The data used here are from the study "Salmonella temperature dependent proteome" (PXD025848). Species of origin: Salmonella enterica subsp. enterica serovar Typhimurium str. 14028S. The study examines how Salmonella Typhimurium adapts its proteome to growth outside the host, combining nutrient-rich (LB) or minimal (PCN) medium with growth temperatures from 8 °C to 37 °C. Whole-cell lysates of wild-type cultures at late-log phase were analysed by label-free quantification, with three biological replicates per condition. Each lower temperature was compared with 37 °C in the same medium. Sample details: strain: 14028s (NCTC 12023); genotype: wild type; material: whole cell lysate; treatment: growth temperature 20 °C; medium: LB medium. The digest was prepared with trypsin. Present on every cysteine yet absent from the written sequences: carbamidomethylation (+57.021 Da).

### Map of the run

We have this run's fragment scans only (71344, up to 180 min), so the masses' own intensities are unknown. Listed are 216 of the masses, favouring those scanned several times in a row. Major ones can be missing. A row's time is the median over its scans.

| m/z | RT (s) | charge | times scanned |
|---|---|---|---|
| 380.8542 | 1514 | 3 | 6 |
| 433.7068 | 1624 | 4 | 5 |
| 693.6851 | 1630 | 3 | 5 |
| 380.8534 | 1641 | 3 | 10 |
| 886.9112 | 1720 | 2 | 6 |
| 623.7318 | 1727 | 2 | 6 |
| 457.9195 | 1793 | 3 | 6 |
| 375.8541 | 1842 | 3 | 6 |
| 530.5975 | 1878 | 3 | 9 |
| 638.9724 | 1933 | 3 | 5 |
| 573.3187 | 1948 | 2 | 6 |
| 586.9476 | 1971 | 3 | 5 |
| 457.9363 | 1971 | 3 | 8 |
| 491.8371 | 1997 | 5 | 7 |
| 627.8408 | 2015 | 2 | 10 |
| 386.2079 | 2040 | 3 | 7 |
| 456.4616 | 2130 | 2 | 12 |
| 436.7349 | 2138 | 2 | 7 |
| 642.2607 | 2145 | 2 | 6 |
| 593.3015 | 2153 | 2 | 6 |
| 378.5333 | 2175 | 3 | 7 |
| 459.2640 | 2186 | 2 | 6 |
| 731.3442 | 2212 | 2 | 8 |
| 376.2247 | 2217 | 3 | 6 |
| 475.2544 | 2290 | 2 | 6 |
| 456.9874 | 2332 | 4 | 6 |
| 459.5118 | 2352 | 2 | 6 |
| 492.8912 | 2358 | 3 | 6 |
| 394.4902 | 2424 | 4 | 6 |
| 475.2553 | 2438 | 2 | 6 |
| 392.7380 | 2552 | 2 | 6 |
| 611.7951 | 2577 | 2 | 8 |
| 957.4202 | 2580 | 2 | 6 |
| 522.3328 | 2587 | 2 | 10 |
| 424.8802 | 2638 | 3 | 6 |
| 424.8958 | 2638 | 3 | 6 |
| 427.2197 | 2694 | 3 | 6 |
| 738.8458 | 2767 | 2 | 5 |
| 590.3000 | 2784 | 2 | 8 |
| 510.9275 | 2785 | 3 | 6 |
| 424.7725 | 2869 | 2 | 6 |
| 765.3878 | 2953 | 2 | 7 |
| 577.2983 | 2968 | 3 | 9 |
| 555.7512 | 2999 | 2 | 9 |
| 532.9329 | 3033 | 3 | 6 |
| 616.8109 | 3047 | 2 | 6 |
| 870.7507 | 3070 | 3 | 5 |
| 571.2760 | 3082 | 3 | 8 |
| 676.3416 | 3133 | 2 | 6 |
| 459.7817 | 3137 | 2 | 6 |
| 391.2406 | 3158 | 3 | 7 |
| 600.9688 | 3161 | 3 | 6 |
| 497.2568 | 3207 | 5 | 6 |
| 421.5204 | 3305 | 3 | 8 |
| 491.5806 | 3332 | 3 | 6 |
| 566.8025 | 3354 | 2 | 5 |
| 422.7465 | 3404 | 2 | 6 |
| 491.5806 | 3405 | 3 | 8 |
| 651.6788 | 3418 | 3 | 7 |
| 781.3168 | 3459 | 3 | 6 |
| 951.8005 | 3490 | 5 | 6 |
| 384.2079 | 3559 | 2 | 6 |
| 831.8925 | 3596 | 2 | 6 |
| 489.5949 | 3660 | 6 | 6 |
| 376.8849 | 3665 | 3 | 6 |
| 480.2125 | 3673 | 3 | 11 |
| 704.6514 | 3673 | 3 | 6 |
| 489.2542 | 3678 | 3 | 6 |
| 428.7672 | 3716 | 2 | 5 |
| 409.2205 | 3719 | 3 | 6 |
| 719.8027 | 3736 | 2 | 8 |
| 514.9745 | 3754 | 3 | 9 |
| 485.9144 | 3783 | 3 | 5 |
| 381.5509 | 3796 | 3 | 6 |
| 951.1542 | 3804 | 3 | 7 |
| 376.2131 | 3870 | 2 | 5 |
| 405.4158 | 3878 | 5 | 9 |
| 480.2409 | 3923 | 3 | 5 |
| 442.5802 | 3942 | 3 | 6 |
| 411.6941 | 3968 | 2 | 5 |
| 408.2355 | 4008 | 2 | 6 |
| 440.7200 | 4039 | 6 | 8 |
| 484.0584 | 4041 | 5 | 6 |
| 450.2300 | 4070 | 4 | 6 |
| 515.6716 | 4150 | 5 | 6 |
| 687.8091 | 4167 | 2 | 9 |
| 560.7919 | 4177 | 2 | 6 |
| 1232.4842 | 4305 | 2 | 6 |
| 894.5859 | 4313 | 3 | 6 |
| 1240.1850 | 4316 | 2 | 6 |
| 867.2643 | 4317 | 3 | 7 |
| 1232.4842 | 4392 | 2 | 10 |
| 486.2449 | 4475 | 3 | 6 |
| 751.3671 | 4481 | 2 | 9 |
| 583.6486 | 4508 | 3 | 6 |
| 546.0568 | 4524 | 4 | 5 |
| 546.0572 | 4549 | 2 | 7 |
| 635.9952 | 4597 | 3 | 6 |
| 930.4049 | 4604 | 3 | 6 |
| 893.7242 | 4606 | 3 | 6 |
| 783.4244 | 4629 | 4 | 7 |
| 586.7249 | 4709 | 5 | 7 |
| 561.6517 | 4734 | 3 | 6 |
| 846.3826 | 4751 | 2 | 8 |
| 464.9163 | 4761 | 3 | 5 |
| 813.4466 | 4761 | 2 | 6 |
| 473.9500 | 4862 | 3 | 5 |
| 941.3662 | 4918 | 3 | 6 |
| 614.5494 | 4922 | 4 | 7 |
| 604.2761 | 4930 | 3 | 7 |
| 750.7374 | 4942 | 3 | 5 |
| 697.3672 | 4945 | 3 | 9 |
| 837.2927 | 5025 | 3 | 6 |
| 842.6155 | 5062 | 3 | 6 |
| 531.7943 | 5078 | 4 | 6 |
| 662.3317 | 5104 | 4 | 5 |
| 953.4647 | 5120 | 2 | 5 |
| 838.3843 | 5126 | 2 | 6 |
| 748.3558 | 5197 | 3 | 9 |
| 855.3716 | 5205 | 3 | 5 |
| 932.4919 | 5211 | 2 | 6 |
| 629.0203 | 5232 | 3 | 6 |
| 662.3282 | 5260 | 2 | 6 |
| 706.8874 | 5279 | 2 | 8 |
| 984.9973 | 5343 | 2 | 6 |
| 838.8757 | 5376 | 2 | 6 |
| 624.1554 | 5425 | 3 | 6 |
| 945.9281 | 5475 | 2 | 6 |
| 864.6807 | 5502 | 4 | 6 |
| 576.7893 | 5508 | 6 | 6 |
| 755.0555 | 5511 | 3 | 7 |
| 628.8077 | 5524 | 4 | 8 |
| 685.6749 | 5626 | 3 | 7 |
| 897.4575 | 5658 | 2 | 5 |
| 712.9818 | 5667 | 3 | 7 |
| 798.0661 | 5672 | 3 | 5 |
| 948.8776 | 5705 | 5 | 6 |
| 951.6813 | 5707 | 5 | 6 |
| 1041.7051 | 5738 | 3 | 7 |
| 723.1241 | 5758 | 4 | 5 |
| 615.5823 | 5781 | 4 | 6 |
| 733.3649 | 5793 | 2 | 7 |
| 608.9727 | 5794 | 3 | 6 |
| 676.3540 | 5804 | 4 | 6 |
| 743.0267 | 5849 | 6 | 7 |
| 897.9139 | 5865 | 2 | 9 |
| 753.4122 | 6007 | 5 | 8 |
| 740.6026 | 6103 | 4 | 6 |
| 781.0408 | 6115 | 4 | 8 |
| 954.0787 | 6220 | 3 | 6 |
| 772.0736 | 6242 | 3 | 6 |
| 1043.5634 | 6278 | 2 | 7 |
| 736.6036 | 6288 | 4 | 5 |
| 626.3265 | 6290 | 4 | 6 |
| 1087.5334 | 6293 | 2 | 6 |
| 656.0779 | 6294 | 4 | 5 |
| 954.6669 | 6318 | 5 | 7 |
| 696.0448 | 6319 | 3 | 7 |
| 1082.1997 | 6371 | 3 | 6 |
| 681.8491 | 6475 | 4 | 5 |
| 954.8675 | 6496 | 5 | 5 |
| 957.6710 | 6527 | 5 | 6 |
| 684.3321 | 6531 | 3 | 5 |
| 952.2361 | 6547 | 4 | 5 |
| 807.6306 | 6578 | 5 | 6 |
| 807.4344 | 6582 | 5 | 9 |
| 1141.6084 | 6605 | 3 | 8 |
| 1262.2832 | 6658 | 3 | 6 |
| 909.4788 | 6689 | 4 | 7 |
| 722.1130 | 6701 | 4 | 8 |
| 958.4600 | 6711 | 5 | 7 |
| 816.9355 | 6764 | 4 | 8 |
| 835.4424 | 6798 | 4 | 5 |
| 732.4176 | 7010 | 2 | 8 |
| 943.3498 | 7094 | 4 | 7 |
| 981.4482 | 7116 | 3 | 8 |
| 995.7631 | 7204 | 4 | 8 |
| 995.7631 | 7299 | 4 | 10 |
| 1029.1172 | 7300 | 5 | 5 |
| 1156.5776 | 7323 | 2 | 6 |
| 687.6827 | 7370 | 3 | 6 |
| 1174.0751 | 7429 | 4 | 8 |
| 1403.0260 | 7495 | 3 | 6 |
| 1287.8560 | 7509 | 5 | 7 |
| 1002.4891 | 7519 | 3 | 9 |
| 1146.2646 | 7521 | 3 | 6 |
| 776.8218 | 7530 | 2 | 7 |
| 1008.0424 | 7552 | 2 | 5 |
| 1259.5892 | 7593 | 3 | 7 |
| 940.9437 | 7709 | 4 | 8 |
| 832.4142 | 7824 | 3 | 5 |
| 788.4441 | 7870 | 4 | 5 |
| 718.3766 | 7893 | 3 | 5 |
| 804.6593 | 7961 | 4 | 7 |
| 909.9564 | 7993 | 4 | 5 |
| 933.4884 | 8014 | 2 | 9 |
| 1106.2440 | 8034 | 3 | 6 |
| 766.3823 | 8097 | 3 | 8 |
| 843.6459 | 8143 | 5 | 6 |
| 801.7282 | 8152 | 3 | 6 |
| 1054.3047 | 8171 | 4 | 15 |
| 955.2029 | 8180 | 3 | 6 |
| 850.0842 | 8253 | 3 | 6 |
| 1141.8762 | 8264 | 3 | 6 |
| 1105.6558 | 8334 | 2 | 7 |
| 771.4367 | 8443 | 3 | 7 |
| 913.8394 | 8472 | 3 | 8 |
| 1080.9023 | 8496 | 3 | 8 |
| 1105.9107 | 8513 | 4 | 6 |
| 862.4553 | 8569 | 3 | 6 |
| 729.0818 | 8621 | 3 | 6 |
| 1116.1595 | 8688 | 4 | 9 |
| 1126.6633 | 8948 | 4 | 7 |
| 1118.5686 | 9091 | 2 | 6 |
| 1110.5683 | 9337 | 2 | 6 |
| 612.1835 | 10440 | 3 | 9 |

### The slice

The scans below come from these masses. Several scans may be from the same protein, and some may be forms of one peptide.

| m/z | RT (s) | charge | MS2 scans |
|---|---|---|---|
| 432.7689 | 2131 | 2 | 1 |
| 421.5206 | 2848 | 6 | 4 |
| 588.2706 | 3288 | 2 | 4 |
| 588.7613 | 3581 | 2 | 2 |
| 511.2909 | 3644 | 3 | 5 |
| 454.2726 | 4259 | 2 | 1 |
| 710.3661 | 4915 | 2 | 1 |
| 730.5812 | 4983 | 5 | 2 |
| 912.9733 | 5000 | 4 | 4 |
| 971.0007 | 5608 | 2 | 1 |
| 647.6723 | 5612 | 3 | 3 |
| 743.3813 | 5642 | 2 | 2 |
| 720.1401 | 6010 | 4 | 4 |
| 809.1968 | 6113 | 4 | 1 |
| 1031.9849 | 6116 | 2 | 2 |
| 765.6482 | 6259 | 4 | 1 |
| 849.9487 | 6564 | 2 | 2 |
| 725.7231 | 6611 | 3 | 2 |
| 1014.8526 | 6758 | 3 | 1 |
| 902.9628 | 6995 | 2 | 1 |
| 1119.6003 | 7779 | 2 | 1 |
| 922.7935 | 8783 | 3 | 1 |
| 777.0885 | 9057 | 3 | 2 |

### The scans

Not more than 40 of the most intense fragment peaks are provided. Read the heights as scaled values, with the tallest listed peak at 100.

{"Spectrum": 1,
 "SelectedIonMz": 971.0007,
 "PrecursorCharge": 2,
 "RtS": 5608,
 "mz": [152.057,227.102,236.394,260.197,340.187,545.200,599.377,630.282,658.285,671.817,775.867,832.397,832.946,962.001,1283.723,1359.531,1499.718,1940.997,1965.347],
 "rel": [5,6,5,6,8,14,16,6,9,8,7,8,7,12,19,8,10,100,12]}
Best hit: EYDHIKDVNDLPELLK, high, 90%
Protein: Inorganic pyrophosphatase (ppa, P65748)
Interpreted peaks:
| m/z | ion |
|---|---|
| 1940.997 | precursor |
| 1283.723 | y11 |
| 599.377 | y5 |
| 545.200 | b4 |
| 962.001 | precursor-18^2 |
| 658.285 | b5 |
| 832.397 | b14-18^2 |
| 671.817 | b11^2 |
| 340.187 | int LPE |
| 775.867 | b13-18^2 |
| 260.197 | y2 |

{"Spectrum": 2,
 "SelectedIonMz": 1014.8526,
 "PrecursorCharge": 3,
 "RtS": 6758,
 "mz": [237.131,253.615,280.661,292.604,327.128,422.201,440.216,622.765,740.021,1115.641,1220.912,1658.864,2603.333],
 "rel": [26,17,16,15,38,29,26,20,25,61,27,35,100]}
Best hit: [Gln->pyro-Glu]-QQSLDQQFANLKADDEISEQLAQLKAK, low, 60%
Protein: Phage shock protein PspA (pspA, A0A0F6B1X1), if the peptide is right
Interpreted peaks:
| m/z | ion |
|---|---|
| 2603.333 | y23 |
| 1115.641 | y10 |
| 327.128 | b3 |
| 1658.864 | y15 |
| 422.201 | b4-18 |
| 440.216 | b4 |

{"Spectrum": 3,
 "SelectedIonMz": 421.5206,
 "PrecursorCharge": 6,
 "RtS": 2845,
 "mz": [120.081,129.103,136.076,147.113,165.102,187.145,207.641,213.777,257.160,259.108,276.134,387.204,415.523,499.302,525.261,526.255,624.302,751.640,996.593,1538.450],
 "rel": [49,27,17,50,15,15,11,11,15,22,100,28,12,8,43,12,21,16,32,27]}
Best hit: no peptide assigned

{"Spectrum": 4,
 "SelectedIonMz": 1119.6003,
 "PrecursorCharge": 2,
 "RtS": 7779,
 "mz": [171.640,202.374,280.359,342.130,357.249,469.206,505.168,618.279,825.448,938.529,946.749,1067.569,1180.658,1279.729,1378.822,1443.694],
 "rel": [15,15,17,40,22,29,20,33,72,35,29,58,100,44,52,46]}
Best hit: ELPEDIYVVIEIPANADPIK, high, 90%
Protein: Inorganic pyrophosphatase (ppa, P65748)
Interpreted peaks:
| m/z | ion |
|---|---|
| 1180.658 | y11 |
| 825.448 | y8 |
| 1067.569 | y10 |
| 1279.729 | y12 |
| 342.130 | int PED |
| 938.529 | y9 |
| 618.279 | int PEDIY |
| 469.206 | int PANAD |
| 357.249 | y3 |

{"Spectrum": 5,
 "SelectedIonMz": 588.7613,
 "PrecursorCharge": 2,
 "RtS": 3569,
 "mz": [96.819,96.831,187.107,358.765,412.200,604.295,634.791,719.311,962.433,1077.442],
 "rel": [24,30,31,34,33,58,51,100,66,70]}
Best hit: VDGWDN[Deamidated]AEAAK, moderate, 75%
Protein: Inorganic pyrophosphatase (ppa, P65748), if the peptide is right
Interpreted peaks:
| m/z | ion |
|---|---|
| 719.311 | y7 |
| 1077.442 | y10 |
| 962.433 | y9 |
| 604.295 | y6 |
| 187.107 | a2 |

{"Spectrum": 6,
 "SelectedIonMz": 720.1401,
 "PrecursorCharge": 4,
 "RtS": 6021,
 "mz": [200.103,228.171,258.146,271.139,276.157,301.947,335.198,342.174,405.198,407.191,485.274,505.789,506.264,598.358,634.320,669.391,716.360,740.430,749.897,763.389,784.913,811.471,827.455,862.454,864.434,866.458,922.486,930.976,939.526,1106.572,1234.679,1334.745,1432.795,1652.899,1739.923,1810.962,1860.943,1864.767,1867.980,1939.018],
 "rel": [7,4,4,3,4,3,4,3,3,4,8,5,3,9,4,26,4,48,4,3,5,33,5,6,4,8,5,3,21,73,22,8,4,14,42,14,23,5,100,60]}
Best hit: KENIIAAAQAGASGYVVKPFTAATLEEK, very high, 99%
Protein: Chemotaxis protein CheY (cheY, P0A2D5)
Interpreted peaks:
| m/z | ion |
|---|---|
| 1867.980 | y18 |
| 1106.572 | y10 |
| 1939.018 | y19 |
| 740.430 | b7 |
| 1739.923 | y16 |
| 811.471 | b8 |
| 669.391 | b6 |
| 1234.679 | y11 |
| 939.526 | b9 |
| 1652.899 | y15 |
| 1810.962 | y17 |
| 598.358 | b5 |
| 485.274 | b4 |
| 200.103 | int AQ |
| 862.454 | y8 |
| 922.486 | b9-17 |
| 505.789 | b10^2 |
| 335.198 | b6^2 |
| 228.171 | int VK |
| 1432.795 | y13 |
| 407.191 | int SGYV |
| 276.157 | y2 |
| 258.146 | b2 |
| 405.198 | y3 |
| 271.139 | int AAQ |

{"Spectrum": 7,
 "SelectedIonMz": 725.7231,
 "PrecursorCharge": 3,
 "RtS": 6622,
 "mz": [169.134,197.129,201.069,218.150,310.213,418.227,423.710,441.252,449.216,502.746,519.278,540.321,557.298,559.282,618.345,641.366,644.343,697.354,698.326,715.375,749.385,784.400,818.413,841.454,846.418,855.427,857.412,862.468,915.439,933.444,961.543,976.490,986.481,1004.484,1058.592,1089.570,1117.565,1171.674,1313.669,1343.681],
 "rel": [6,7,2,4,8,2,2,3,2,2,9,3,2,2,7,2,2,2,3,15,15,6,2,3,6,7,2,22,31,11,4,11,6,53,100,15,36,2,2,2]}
Best hit: TIRADSAMSALPVLMVTAEAK, very high, 99%
Protein: Chemotaxis protein CheY (cheY, P0A2D5)
Interpreted peaks:
| m/z | ion |
|---|---|
| 1058.592 | y10 |
| 1004.484 | b10 |
| 1117.565 | b11 |
| 915.439 | b9-18 |
| 862.468 | y8 |
| 1089.570 | a11 |
| 715.375 | b7 |
| 749.385 | y7 |
| 976.490 | a10 |
| 933.444 | b9 |
| 519.278 | y5 |
| 310.213 | int LPV |
| 618.345 | y6 |
| 197.129 | b2-18 |
| 846.418 | b8 |
| 986.481 | b10-18 |
| 961.543 | y9 |
| 218.150 | y2 |
| 540.321 | int PVLMV |
| 441.252 | int PVLM |
| 423.710 | b8^2 |
| 641.366 | int PVLMVT |
| 818.413 | a8 |
| 418.227 | y4 |
| 557.298 | b5 |
| 502.746 | b10^2 |
| 697.354 | b7-18 |
| 1171.674 | y11 |
| 644.343 | b6 |
| 559.282 | b11^2 |

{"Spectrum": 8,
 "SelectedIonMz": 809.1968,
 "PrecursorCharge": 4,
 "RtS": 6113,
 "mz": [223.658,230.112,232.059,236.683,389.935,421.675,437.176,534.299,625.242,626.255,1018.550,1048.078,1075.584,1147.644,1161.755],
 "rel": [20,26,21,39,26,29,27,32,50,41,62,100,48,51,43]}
Best hit: KENIIAAAQAGASGYVVKPFTAATLEEKLNK at M+1, low, 60%
Protein: Chemotaxis protein CheY (cheY, P0A2D5), if the peptide is right
Interpreted peaks:
| m/z | ion |
|---|---|
| 1048.078 | y19^2 |
| 1147.644 | y22^2 |
| 534.299 | b11^2 |

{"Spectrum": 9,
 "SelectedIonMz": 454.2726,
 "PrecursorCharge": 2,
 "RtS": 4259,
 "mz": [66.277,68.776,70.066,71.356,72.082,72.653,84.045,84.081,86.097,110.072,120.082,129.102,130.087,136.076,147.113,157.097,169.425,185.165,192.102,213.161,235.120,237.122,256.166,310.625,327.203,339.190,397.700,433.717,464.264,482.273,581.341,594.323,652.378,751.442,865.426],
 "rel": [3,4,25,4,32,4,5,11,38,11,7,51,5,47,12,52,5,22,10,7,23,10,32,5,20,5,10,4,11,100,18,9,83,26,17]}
Best hit: [Carbamyl]-LVAVPHTK, high, 90%
Protein: Inorganic pyrophosphatase (ppa, P65748)
Interpreted peaks:
| m/z | ion |
|---|---|
| 482.273 | y4 |
| 652.378 | y6 |
| 157.097 | b1 |
| 129.102 | a1 |
| 86.097 | Imm-L/I |
| 72.082 | Imm-V |
| 256.166 | b2 |
| 751.442 | y7 |
| 70.066 | Imm-P |
| 235.120 | int PH |
| 327.203 | b3 |
| 581.341 | y5 |
| 147.113 | y1 |
| 464.264 | y4-18 |
| 110.072 | Imm-H |
| 84.081 | Imm-K-17 |
| 130.087 | y1-17 |

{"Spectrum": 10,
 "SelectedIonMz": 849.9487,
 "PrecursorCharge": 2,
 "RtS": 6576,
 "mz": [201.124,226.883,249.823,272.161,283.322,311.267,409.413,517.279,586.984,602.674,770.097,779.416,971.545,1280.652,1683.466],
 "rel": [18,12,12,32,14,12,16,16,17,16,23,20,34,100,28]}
Best hit: SIAFPAISTGVYGYPR, low, 60%
Protein: O-acetyl-ADP-ribose deacetylase (ymdB, P67341), if the peptide is right
Interpreted peaks:
| m/z | ion |
|---|---|
| 1280.652 | y12 |
| 272.161 | b3 |
| 201.124 | b2 |

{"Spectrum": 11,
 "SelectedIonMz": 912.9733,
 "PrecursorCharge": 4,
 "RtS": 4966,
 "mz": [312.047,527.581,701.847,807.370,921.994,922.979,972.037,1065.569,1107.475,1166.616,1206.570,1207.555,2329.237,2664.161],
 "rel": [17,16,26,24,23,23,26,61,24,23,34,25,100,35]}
Best hit: MFEQRVNSDVLTVSTVNSQDQVTQKPLRDSVK, low, 60%
Protein: DNA-binding protein Fis (fis, P0A6R6), if the peptide is right
Interpreted peaks:
| m/z | ion |
|---|---|
| 1065.569 | y19^2 |
| 1206.570 | b10 |
| 701.847 | b12-18^2 |
| 1107.475 | b9 |
| 921.994 | y16^2 |

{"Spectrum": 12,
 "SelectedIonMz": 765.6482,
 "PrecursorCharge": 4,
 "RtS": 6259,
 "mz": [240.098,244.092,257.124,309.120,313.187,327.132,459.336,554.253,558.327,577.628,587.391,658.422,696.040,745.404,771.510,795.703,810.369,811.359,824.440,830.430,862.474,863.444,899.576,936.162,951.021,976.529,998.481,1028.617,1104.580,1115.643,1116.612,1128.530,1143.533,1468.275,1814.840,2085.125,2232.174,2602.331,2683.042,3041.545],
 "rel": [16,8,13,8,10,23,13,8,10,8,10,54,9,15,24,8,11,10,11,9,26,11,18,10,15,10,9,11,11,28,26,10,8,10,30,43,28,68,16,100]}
Best hit: QQSLDQQFANLKADDEISEQLAQLKAK, high, 90%
Protein: Phage shock protein PspA (pspA, A0A0F6B1X1)
Interpreted peaks:
| m/z | ion |
|---|---|
| 658.422 | y6 |
| 2085.125 | y19 |
| 1814.840 | b16-17 |
| 2232.174 | y20 |
| 1115.643 | y10 |
| 1116.612 | y20^2 |
| 771.510 | y7 |
| 327.132 | b3-17 |
| 899.576 | y8 |
| 240.098 | b2-17 |
| 459.336 | y4 |
| 257.124 | b2 |
| 810.369 | b7-18 |
| 1028.617 | y9 |
| 558.327 | y10^2 |
| 587.391 | y5 |
| 313.187 | int QLA |
| 811.359 | b7-17 |
| 244.092 | int DQ |
| 554.253 | b5-18 |

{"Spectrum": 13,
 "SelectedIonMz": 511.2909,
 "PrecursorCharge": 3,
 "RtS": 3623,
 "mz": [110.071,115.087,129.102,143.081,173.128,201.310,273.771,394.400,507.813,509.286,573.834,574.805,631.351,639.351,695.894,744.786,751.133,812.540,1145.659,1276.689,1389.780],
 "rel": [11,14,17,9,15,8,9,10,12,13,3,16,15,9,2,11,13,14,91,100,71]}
Best hit: AALMMGINRGTLRK, high, 90%
Protein: DNA-binding protein Fis (fis, P0A6R6)
Interpreted peaks:
| m/z | ion |
|---|---|
| 1276.689 | y11 |
| 1145.659 | y10 |
| 1389.780 | y12 |
| 129.102 | y1-18 |
| 115.087 | a2 |
| 507.813 | y9^2 |
| 143.081 | b2 |

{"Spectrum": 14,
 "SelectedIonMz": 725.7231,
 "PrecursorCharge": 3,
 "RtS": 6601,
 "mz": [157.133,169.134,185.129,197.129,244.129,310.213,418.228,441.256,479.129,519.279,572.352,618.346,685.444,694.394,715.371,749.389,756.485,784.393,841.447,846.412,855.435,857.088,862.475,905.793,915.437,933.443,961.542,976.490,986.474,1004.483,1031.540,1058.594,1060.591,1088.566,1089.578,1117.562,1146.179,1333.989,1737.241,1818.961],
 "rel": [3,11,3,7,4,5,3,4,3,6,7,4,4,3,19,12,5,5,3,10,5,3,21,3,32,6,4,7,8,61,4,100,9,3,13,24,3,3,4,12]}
The same precursor as scan 7 and at about the same time. Recurring here: scan 7's b11, y4, y5, y6, y7, y8, y9 and y10.
Best hit: TIRADSAMSALPVLMVTAEAK, very high, 99%
Protein: Chemotaxis protein CheY (cheY, P0A2D5)
Interpreted peaks:
| m/z | ion |
|---|---|
| 1058.594 | y10 |
| 1004.483 | b10 |
| 915.437 | b9-18 |
| 1117.562 | b11 |
| 862.475 | y8 |
| 715.371 | b7 |
| 1089.578 | a11 |
| 749.389 | y7 |
| 846.412 | b8 |
| 986.474 | b10-18 |
| 197.129 | b2-18 |
| 976.490 | a10 |
| 519.279 | y5 |
| 933.443 | b9 |
| 310.213 | int LPV |
| 961.542 | y9 |
| 618.346 | y6 |
| 441.256 | int PVLM |
| 157.133 | int AL-28 |
| 418.228 | y4 |
| 185.129 | int AL |

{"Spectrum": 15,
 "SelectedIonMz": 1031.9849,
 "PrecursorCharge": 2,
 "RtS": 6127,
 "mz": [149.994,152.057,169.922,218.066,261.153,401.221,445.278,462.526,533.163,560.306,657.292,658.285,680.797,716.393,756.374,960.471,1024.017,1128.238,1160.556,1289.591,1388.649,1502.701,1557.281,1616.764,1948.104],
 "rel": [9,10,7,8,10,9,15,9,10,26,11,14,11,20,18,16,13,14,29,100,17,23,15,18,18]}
Best hit: ELGFNNVEEAEDGVDALNK, very high, 99%
Protein: Chemotaxis protein CheY (cheY, P0A2D5)
Interpreted peaks:
| m/z | ion |
|---|---|
| 1289.591 | y12 |
| 1160.556 | y11 |
| 560.306 | y5 |
| 1502.701 | y14 |
| 716.393 | y7 |
| 1616.764 | y15 |
| 756.374 | b7-18 |
| 1388.649 | y13 |
| 960.471 | y9 |
| 445.278 | y4 |
| 658.285 | b6-17 |
| 657.292 | b6-18 |
| 261.153 | y2 |

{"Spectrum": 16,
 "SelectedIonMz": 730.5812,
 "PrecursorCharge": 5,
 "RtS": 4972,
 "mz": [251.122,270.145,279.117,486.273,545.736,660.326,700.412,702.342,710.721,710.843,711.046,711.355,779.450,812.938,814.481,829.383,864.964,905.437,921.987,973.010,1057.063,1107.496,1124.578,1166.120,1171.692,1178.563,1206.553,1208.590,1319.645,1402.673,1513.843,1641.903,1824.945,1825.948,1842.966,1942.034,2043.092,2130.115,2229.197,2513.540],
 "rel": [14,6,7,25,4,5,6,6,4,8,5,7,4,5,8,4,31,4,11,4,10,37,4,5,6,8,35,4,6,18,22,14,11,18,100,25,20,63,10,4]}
Best hit: MFEQRVNSDVLTVSTVNSQDQVTQKPLRDSVK, high, 90%
Protein: DNA-binding protein Fis (fis, P0A6R6)
Interpreted peaks:
| m/z | ion |
|---|---|
| 1842.966 | y16 |
| 2130.115 | y19 |
| 1107.496 | b9 |
| 1206.553 | b10 |
| 864.964 | y15^2 |
| 1942.034 | y17 |
| 1513.843 | y13 |
| 2043.092 | y18 |
| 1825.948 | y16-17 |
| 1402.673 | b12-18 |
| 1641.903 | y14 |
| 251.122 | a2 |
| 921.987 | y16^2 |
| 1824.945 | y16-18 |
| 2229.197 | y20 |
| 1057.063 | y19-17^2 |
| 814.481 | y7 |
| 710.843 | b12^2 |
| 1178.563 | a10 |
| 279.117 | b2 |
| 1319.645 | b11 |
| 702.342 | b12-17^2 |
| 700.412 | y6-17 |
| 1171.692 | y10 |
| 812.938 | y14-17^2 |
| 660.326 | b11^2 |
| 905.437 | b7 |
| 710.721 | y19^3 |
| 545.736 | b9-17^2 |

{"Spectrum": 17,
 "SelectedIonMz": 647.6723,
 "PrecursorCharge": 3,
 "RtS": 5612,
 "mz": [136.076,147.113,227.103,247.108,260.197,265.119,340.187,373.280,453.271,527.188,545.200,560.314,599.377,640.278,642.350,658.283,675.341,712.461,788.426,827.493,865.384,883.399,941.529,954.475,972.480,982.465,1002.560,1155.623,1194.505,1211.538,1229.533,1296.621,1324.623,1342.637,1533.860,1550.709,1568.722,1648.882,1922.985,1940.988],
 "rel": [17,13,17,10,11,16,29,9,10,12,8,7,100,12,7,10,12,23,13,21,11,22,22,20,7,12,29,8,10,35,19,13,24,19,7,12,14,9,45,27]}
Same neutral mass as scan 1, at another charge and at about the same time. The peaks in common include scan 1's b4, b5, y2 and y5.
Best hit: EYDHIKDVNDLPELLK, very high, 99%
Protein: Inorganic pyrophosphatase (ppa, P65748)
Interpreted peaks:
| m/z | ion |
|---|---|
| 599.377 | y5 |
| 1211.538 | b10-18 |
| 340.187 | int LPE |
| 1940.988 | precursor |
| 1324.623 | b11-18 |
| 712.461 | y6 |
| 883.399 | b7-18 |
| 941.529 | y8 |
| 827.493 | y7 |
| 1229.533 | b10 |
| 1342.637 | b11 |
| 227.103 | int PE |
| 136.076 | Imm-Y |
| 265.119 | a2 |
| 1568.722 | b13 |
| 147.113 | y1 |
| 527.188 | b4-18 |
| 640.278 | b5-18 |
| 1550.709 | b13-18 |
| 982.465 | b8-18 |
| 260.197 | y2 |
| 453.271 | int LPEL |
| 658.283 | b5 |
| 373.280 | y3 |
| 1648.882 | y14 |
| 1155.623 | y10 |
| 545.200 | b4 |
| 1533.860 | y13 |
Likely also present: YQTLLDSIQGR, 2+, precursor 647.35. Ions: y5 560.314, y6 675.341, y7 788.426, y9 1002.560

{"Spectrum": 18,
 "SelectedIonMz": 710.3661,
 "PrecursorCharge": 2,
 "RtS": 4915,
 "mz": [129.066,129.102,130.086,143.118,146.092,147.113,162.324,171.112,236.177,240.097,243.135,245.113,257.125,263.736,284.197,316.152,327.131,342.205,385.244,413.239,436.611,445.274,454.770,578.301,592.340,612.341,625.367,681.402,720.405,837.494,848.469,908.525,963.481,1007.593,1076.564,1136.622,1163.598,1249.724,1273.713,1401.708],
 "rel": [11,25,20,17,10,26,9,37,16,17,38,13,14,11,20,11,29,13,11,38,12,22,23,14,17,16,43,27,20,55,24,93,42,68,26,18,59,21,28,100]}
Relative to scan 12, this peptide measures about 1639.85 Da lighter. Recurring here: scan 12's b2. Moved by the same mass: scan 12's y19 to 445.274 (y4 here), y20 to 592.340 (y5 here).
Best hit: QQSLDQQFANLK, very high, 99%
Protein: Phage shock protein PspA (pspA, A0A0F6B1X1)
Interpreted peaks:
| m/z | ion |
|---|---|
| 1163.598 | y10 |
| 963.481 | y8 |
| 327.131 | b3-17 |
| 147.113 | y1 |
| 1076.564 | y9 |
| 129.102 | y1-18 |
| 848.469 | y7 |
| 445.274 | y4 |
| 720.405 | y6 |
| 130.086 | y1-17 |
| 240.097 | b2-17 |
| 592.340 | y5 |
| 257.125 | b2 |
Likely also present: AVLEVAGVHNVLAK, 2+, precursor 710.42. Ions: b2 171.112, b3 284.197, b4 413.239, y6 681.402, y8 837.494, y9 908.525, y10 1007.593, y12 1249.724, b13 1273.713

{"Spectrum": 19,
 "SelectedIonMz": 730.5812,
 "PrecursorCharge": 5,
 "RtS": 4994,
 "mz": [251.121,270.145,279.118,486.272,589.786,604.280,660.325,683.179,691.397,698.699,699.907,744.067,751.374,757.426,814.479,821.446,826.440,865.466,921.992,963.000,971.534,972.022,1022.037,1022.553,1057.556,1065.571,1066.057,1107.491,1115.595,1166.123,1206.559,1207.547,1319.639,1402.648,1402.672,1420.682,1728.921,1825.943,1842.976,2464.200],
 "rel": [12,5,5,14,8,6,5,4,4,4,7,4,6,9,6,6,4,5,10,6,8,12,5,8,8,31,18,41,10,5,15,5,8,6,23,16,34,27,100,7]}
The same precursor as scan 16 and at about the same time. Shared peaks include scan 16's b2, b9, b10, b11, b11^2, y7, y16 and y16^2.
Best hit: MFEQRVNSDVLTVSTVNSQDQVTQKPLRDSVK, high, 90%
Protein: DNA-binding protein Fis (fis, P0A6R6)
Interpreted peaks:
| m/z | ion |
|---|---|
| 1842.976 | y16 |
| 1107.491 | b9 |
| 1728.921 | y15 |
| 1065.571 | y19^2 |
| 1825.943 | y16-17 |
| 1402.672 | b12-18 |
| 1420.682 | b12 |
| 1206.559 | b10 |
| 251.121 | a2 |
| 921.992 | y16^2 |
| 757.426 | y13^2 |
| 971.534 | y17^2 |
| 1319.639 | b11 |
| 699.907 | y12^2 |
| 814.479 | y7 |
| 821.446 | y14^2 |
| 751.374 | b13-18^2 |
| 963.000 | y17-17^2 |
| 660.325 | b11^2 |
| 1022.037 | y18^2 |
| 279.118 | b2 |
| 691.397 | y12-17^2 |

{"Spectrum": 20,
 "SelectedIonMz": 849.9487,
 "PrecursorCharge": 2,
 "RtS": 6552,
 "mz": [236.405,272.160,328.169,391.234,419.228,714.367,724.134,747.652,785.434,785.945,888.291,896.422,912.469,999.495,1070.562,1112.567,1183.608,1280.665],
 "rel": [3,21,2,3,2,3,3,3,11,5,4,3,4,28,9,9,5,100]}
Best hit: SIAFPAISTGVYGYPR, high, 90%
Protein: O-acetyl-ADP-ribose deacetylase (ymdB, P67341)
Interpreted peaks:
| m/z | ion |
|---|---|
| 1280.665 | y12 |
| 999.495 | y9 |
| 272.160 | b3 |
| 1112.567 | y10 |
| 1183.608 | y11 |
| 912.469 | y8 |
| 714.367 | y13^2 |
| 391.234 | a4 |
| 419.228 | b4 |

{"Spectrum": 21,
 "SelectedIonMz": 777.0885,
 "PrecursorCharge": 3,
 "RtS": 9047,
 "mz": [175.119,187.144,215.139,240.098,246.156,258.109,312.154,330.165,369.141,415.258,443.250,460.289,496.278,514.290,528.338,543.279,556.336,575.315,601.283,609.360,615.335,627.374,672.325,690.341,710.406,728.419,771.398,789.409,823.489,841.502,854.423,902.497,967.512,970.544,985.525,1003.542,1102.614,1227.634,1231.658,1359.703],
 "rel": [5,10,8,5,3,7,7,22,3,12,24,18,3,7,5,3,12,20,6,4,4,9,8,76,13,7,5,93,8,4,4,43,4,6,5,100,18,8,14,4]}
Best hit: LTDLIATLEQEVTLVDDTLAR, very high, 99%
Protein: Phage shock protein PspA (pspA, A0A0F6B1X1)
Interpreted peaks:
| m/z | ion |
|---|---|
| 1003.542 | y9 |
| 789.409 | y7 |
| 690.341 | y6 |
| 902.497 | y8 |
| 443.250 | b4 |
| 330.165 | b3 |
| 575.315 | y5 |
| 460.289 | y4 |
| 1102.614 | y10 |
| 1231.658 | y11 |
| 710.406 | b7-18 |
| 415.258 | a4 |
| 556.336 | b5 |
| 187.144 | a2 |
| 627.374 | b6 |
| 215.139 | b2 |
| 672.325 | y6-18 |
| 823.489 | b8-18 |
| 728.419 | b7 |
| 312.154 | b3-18 |
| 258.109 | int EQ |
| 970.544 | b9 |
| 528.338 | a5 |
| 985.525 | y9-18 |
| 240.098 | int EQ-18 |
| 175.119 | y1 |
| 841.502 | b8 |
| 609.360 | b6-18 |
| 1359.703 | y12 |
| 246.156 | y2 |

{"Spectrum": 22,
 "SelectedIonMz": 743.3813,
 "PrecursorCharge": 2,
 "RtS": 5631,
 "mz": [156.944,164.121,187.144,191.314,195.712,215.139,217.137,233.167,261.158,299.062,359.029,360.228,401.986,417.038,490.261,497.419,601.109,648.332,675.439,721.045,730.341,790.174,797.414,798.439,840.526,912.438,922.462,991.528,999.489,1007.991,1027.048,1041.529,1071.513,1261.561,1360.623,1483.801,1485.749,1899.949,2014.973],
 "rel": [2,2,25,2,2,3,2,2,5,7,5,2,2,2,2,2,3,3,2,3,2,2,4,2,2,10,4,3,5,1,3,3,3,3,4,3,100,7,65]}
Best hit: FLVVDDFSTMRR, high, 90%
Protein: Chemotaxis protein CheY (cheY, P0A2D5)
Interpreted peaks:
| m/z | ion |
|---|---|
| 1485.749 | precursor |
| 912.438 | y7 |
| 261.158 | b2 |
| 797.414 | y6 |
| 360.228 | b3 |
| 233.167 | a2 |

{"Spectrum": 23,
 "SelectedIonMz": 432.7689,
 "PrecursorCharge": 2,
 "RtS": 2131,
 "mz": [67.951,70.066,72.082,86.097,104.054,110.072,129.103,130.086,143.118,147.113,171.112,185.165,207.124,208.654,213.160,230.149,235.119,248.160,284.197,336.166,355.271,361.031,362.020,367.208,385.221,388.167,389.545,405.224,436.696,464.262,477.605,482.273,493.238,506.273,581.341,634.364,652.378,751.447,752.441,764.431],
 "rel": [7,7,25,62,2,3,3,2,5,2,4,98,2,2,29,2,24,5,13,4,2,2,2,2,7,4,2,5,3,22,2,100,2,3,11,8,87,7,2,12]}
Compared with scan 9, the neutral mass is about 43.01 Da lighter. Shared peaks include that scan's y1, y4, y5, y6 and y7. Moved by the same mass: that scan's b2 to 213.160, b3 to 284.197.
Best hit: LVAVPHTK, very high, 99%
Protein: Inorganic pyrophosphatase (ppa, P65748)
Interpreted peaks:
| m/z | ion |
|---|---|
| 482.273 | y4 |
| 185.165 | a2 |
| 652.378 | y6 |
| 86.097 | Imm-L/I |
| 213.160 | b2 |
| 72.082 | Imm-V |
| 235.119 | int PH |
| 464.262 | y4-18 |
| 284.197 | b3 |
| 581.341 | y5 |
| 634.364 | y6-18 |
| 751.447 | y7 |
| 70.066 | Imm-P |
| 385.221 | y3 |
| 248.160 | y2 |
| 405.224 | int AVPH |
| 143.118 | int VA-28 |
| 336.166 | int PHT |
| 171.112 | int VA |
| 129.103 | y1-18 |
| 110.072 | Imm-H |
| 367.208 | y3-18 |
| 147.113 | y1 |
| 130.086 | y1-17 |
| 207.124 | int PH-28 |
| 230.149 | y2-18 |

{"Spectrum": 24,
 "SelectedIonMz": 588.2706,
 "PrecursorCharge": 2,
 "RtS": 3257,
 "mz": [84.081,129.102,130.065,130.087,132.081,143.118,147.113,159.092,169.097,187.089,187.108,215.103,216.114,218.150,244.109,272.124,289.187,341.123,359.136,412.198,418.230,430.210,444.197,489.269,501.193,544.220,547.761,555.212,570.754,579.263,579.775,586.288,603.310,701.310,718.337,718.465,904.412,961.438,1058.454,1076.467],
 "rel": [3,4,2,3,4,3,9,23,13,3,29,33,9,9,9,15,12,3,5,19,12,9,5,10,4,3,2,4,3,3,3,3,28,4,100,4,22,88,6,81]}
Best hit: VDGWDNAEAAK, very high, 99%
Protein: Inorganic pyrophosphatase (ppa, P65748)
Interpreted peaks:
| m/z | ion |
|---|---|
| 718.337 | y7 |
| 961.438 | y9 |
| 1076.467 | y10 |
| 215.103 | b2 |
| 187.108 | a2 |
| 603.310 | y6 |
| 159.092 | Imm-W |
| 904.412 | y8 |
| 272.124 | b3 |
| 289.187 | y3 |
| 418.230 | y4 |
| 489.269 | y5 |
| 244.109 | int GW |
| 218.150 | y2 |
| 147.113 | y1 |
| 216.114 | int GW-28 |
| 1058.454 | y10-18 |
| 444.197 | y8-17^2 |
| 359.136 | int DGW |
| 701.310 | y7-17 |
| 129.102 | y1-18 |
| 586.288 | y6-17 |
| 84.081 | Imm-K-17 |
| 130.087 | y1-17 |
| 579.263 | precursor-18^2 |

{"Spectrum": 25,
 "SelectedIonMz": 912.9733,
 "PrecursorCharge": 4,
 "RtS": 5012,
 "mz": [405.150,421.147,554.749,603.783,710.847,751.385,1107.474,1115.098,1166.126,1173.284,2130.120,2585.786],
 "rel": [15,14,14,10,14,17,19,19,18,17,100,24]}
Best hit: MFEQRVNSDVLTVSTVNSQDQVTQKPLRDSVK, low, 60%
Protein: DNA-binding protein Fis (fis, P0A6R6), if the peptide is right
Interpreted peaks:
| m/z | ion |
|---|---|
| 2130.120 | y19 |
| 1115.098 | y20^2 |
| 1173.284 | y31^3 |
| 751.385 | b13-18^2 |
| 710.847 | b12^2 |
| 603.783 | b10^2 |

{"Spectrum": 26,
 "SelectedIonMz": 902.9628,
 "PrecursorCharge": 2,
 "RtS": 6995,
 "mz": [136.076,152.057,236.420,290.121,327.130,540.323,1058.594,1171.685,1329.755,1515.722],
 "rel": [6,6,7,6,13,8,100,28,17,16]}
Best hit: ADSAMSALPVLMVTAEAK, low, 60%
Protein: Chemotaxis protein CheY (cheY, P0A2D5), if the peptide is right
Interpreted peaks:
| m/z | ion |
|---|---|
| 1058.594 | y10 |
| 1171.685 | y11 |
| 1329.755 | y13 |
| 327.130 | b4-18 |
| 540.323 | int PVLMV |

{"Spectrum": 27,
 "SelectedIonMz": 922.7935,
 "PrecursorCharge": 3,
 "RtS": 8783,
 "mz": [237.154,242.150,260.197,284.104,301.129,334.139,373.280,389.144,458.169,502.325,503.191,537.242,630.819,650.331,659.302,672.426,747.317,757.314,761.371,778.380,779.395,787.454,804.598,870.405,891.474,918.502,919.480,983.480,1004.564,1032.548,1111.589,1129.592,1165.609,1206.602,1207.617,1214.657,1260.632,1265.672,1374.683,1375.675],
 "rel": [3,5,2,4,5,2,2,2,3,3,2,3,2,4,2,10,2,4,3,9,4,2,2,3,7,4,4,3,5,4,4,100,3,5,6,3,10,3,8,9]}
Best hit: LQAGGFGFIISDWNMPNMDGLELLK, very high, 99%
Protein: Chemotaxis protein CheY (cheY, P0A2D5)
Interpreted peaks:
| m/z | ion |
|---|---|
| 1129.592 | y10 |
| 672.426 | y6 |
| 1260.632 | y11 |
| 778.380 | b8 |
| 1375.675 | b13-17 |
| 1374.683 | y12 |
| 891.474 | b9 |
| 1206.602 | b12 |
| 301.129 | int WN |
| 242.150 | b2 |
| 1004.564 | b10 |
| 1032.548 | y9 |
| 918.502 | y8 |
| 1111.589 | y10-18 |
| 502.325 | y4 |
| 761.371 | b8-17 |
| 458.169 | int PNMD |
| 787.454 | y7 |
| 373.280 | y3 |
| 630.819 | y11^2 |
| 503.191 | int SDWN |
| 389.144 | int SDW |
| 260.197 | y2 |

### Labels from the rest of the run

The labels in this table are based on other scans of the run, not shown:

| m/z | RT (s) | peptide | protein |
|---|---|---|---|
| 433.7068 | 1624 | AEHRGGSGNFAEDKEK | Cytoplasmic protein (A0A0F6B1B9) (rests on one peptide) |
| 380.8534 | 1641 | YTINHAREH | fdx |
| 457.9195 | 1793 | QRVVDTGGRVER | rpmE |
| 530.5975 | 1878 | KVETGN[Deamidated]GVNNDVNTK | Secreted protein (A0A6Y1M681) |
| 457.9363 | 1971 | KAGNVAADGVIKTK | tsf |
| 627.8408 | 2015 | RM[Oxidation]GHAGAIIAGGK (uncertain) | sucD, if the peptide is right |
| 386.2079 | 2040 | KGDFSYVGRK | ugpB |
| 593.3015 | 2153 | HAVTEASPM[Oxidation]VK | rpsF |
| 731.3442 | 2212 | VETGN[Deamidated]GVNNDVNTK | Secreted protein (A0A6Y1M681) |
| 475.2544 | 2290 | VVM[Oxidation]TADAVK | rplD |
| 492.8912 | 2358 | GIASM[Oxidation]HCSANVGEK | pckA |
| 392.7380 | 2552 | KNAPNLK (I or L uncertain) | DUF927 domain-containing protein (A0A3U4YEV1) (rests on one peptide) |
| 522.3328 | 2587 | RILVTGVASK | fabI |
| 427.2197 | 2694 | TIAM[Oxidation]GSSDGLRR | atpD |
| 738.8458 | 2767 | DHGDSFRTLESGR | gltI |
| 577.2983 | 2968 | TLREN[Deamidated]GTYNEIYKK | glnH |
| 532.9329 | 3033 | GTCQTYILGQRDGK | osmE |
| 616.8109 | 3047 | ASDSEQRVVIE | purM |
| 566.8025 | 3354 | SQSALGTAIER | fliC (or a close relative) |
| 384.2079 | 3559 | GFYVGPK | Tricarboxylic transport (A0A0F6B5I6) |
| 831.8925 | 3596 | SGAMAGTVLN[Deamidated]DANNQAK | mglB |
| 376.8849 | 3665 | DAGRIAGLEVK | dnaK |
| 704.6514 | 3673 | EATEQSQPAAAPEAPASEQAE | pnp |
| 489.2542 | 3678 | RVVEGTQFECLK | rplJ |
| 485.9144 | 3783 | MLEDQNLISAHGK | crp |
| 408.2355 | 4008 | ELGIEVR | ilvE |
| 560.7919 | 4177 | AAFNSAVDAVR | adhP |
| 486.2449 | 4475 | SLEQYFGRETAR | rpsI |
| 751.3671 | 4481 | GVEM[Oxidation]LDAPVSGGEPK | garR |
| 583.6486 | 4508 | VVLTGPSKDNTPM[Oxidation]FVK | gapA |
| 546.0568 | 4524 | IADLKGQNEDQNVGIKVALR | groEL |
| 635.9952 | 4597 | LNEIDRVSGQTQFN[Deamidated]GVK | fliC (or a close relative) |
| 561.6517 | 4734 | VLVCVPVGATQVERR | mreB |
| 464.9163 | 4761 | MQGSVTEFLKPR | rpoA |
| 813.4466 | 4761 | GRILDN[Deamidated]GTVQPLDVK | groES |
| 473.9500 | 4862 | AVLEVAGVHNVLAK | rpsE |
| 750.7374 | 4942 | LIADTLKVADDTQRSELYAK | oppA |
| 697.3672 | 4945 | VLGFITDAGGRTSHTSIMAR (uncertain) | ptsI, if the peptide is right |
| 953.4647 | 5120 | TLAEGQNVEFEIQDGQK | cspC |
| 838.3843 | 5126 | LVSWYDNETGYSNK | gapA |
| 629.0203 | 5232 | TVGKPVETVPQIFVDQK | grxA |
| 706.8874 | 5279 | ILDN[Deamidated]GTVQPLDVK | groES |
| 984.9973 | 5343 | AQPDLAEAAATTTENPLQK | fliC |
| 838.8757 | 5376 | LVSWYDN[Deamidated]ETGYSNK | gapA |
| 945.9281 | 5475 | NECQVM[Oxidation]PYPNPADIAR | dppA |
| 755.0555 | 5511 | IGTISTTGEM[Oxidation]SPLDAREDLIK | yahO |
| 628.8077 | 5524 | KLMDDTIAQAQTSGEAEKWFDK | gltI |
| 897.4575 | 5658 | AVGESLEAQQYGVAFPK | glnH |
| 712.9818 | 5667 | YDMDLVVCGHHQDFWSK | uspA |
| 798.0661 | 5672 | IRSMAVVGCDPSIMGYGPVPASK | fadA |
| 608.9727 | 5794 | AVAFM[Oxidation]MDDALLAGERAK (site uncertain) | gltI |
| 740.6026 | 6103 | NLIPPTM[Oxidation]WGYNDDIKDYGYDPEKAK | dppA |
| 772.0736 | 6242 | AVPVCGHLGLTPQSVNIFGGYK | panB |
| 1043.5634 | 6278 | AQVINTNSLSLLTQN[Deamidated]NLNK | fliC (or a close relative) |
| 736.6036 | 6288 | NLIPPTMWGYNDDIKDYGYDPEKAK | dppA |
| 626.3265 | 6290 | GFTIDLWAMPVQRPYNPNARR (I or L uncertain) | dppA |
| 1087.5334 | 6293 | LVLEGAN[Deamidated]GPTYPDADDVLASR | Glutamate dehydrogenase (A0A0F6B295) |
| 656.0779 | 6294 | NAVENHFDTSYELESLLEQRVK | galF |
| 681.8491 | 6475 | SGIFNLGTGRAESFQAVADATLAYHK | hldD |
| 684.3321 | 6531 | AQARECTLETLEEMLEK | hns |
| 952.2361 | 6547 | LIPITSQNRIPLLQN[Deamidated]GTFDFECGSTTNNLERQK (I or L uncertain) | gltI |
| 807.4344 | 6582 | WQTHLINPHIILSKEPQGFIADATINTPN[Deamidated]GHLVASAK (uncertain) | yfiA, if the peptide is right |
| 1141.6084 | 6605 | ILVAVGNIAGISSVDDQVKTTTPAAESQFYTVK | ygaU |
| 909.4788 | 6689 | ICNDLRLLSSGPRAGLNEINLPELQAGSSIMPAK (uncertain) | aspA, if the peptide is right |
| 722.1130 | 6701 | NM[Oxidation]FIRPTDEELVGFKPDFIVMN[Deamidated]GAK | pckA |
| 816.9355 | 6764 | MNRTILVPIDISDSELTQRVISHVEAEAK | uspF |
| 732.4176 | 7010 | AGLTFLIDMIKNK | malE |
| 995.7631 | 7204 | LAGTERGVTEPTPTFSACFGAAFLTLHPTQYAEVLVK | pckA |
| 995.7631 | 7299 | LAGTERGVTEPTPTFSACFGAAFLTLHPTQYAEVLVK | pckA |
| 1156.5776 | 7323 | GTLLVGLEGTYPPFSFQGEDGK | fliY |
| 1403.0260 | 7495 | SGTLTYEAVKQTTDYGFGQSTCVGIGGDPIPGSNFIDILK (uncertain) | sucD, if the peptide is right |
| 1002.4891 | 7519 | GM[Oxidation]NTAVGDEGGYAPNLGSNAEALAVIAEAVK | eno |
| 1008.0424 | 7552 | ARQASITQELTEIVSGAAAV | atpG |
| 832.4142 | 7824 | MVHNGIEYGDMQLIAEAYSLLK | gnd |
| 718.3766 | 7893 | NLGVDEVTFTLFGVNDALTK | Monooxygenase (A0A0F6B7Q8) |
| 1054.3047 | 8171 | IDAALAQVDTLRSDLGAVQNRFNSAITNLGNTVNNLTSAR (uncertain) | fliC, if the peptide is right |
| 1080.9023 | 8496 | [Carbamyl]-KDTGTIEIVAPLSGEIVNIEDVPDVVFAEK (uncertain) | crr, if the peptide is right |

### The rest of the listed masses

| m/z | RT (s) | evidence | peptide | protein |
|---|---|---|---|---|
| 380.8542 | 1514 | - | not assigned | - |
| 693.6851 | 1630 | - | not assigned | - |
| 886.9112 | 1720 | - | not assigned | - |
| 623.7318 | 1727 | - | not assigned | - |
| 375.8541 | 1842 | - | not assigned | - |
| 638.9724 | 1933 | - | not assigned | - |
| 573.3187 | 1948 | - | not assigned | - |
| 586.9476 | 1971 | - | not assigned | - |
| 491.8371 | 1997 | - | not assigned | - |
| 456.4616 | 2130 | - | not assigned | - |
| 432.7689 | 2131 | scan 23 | LVAVPHTK | ppa |
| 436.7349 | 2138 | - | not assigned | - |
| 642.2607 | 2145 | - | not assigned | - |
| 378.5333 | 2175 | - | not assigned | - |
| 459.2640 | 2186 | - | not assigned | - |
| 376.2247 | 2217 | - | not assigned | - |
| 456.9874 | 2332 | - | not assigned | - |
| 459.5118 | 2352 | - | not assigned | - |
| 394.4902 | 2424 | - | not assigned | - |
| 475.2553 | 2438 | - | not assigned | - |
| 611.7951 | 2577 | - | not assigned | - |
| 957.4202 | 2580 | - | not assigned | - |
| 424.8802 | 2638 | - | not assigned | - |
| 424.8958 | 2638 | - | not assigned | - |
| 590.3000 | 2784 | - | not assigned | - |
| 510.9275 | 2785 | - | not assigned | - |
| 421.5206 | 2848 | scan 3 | not assigned | - |
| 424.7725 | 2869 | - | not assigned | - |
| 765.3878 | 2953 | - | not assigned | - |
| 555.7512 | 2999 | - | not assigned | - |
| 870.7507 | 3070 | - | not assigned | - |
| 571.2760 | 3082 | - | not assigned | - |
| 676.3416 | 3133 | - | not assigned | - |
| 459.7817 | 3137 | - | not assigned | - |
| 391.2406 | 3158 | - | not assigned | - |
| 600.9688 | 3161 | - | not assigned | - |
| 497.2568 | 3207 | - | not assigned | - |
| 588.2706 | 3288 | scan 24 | VDGWDNAEAAK | ppa |
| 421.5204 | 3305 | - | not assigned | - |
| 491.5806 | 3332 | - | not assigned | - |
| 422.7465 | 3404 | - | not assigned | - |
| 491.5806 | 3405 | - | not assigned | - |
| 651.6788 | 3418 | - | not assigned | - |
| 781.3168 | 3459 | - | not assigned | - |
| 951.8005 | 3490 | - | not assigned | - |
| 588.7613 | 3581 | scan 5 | VDGWDN[Deamidated]AEAAK (uncertain) | ppa, if the peptide is right |
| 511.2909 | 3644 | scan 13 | AALMMGINRGTLRK | fis |
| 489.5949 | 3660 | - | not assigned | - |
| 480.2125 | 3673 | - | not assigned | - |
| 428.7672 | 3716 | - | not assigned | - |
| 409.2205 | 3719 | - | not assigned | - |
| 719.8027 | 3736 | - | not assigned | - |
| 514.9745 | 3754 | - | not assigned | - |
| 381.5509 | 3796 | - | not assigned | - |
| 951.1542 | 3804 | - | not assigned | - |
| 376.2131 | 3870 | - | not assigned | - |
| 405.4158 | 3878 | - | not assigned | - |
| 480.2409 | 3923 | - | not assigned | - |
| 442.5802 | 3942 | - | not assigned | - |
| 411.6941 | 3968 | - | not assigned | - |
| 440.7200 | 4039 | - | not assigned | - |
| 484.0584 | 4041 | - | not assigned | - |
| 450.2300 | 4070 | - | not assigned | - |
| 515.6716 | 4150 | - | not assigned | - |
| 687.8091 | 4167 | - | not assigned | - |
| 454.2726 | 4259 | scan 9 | [Carbamyl]-LVAVPHTK | ppa |
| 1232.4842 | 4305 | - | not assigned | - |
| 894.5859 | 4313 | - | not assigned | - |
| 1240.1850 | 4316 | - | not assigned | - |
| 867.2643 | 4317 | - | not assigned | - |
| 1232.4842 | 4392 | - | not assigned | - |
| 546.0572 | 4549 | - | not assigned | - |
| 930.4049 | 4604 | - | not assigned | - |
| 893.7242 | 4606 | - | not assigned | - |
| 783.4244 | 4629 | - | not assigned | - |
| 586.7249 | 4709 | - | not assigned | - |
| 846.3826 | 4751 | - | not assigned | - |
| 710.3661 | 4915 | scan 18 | QQSLDQQFANLK | pspA |
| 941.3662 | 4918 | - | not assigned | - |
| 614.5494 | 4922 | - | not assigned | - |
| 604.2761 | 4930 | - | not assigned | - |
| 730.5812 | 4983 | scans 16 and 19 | MFEQRVNSDVLTVSTVNSQDQVTQKPLRDSVK | fis |
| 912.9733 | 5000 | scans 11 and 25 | MFEQRVNSDVLTVSTVNSQDQVTQKPLRDSVK (uncertain) | fis, if the peptide is right |
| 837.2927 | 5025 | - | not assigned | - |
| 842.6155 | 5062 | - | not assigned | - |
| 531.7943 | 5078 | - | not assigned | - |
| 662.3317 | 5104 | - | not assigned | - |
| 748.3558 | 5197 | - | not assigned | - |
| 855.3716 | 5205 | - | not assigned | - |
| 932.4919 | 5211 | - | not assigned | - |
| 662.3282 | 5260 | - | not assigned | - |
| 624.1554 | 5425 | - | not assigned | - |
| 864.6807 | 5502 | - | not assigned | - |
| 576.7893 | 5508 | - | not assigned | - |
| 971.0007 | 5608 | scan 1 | EYDHIKDVNDLPELLK | ppa |
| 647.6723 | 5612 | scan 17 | EYDHIKDVNDLPELLK | ppa |
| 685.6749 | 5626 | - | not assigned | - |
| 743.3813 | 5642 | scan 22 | FLVVDDFSTMRR | cheY |
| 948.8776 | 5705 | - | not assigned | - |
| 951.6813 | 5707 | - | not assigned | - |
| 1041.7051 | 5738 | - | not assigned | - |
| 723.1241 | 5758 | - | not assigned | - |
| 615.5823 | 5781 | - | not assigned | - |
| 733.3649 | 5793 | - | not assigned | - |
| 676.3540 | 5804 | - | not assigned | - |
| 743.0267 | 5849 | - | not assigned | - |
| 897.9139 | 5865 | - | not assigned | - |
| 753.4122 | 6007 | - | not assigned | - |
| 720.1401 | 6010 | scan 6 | KENIIAAAQAGASGYVVKPFTAATLEEK | cheY |
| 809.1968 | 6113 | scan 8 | KENIIAAAQAGASGYVVKPFTAATLEEKLNK at M+1 (uncertain) | cheY, if the peptide is right |
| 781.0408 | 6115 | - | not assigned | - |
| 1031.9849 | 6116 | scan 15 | ELGFNNVEEAEDGVDALNK | cheY |
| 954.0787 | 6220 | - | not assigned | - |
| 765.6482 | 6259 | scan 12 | QQSLDQQFANLKADDEISEQLAQLKAK | pspA |
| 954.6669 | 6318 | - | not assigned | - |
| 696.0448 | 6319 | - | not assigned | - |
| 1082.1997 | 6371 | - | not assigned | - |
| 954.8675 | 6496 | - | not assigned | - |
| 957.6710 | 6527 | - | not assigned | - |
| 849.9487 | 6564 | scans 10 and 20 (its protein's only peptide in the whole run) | SIAFPAISTGVYGYPR | ymdB (rests on one peptide) |
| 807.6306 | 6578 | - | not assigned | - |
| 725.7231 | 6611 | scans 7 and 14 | TIRADSAMSALPVLMVTAEAK | cheY |
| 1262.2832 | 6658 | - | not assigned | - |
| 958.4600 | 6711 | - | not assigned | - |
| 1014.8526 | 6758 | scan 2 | [Gln->pyro-Glu]-QQSLDQQFANLKADDEISEQLAQLKAK (uncertain) | pspA, if the peptide is right |
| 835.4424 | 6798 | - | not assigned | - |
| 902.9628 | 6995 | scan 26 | ADSAMSALPVLMVTAEAK (uncertain) | cheY, if the peptide is right |
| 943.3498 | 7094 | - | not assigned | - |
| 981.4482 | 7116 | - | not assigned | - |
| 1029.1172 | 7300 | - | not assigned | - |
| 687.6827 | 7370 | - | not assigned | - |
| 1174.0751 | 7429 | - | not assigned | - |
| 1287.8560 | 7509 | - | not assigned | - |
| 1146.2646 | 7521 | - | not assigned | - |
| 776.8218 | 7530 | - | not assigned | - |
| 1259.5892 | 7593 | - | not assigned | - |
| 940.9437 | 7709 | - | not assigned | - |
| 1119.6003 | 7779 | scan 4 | ELPEDIYVVIEIPANADPIK | ppa |
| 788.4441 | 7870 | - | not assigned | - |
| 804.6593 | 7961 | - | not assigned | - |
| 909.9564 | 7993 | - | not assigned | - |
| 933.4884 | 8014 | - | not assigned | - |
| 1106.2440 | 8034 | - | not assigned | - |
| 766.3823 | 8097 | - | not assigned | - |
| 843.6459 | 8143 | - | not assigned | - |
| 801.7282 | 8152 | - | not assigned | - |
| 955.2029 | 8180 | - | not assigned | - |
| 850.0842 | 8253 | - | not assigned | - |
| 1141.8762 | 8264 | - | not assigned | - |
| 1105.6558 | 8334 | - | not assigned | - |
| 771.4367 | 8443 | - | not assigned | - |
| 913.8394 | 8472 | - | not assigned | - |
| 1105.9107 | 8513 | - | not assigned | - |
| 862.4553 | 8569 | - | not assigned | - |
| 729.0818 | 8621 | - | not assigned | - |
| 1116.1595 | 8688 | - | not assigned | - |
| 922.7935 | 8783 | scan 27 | LQAGGFGFIISDWNMPNMDGLELLK | cheY |
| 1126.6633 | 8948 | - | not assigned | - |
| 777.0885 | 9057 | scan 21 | LTDLIATLEQEVTLVDDTLAR | pspA |
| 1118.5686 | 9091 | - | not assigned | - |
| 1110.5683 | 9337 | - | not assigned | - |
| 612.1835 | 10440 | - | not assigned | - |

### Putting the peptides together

- Scans 1, 4, 9, 17, 23 and 24: 4 peptides of Inorganic pyrophosphatase (ppa, P65748). These scans cover residues 11-30, 106-113, 117-132 and 153-163 of its 176 residues. Scan 5 may belong here too.
- Scans 6, 7, 14, 15, 22 and 27: 5 peptides of Chemotaxis protein CheY (cheY, P0A2D5). These scans cover residues 8-19 and 27-119 of its 129 residues. Scans 8 and 26 may belong here too.
- Scans 12, 18 and 21: 3 peptides of Phage shock protein PspA (pspA, A0A0F6B1X1). These scans cover residues 97-117 and 190-216 of its 222 residues. Scan 2 may belong here too.
- Scans 13, 16 and 19: 2 peptides of DNA-binding protein Fis (fis, P0A6R6). These scans cover residues 1-32 and 77-90 of its 98 residues. Scans 11 and 25 may belong here too.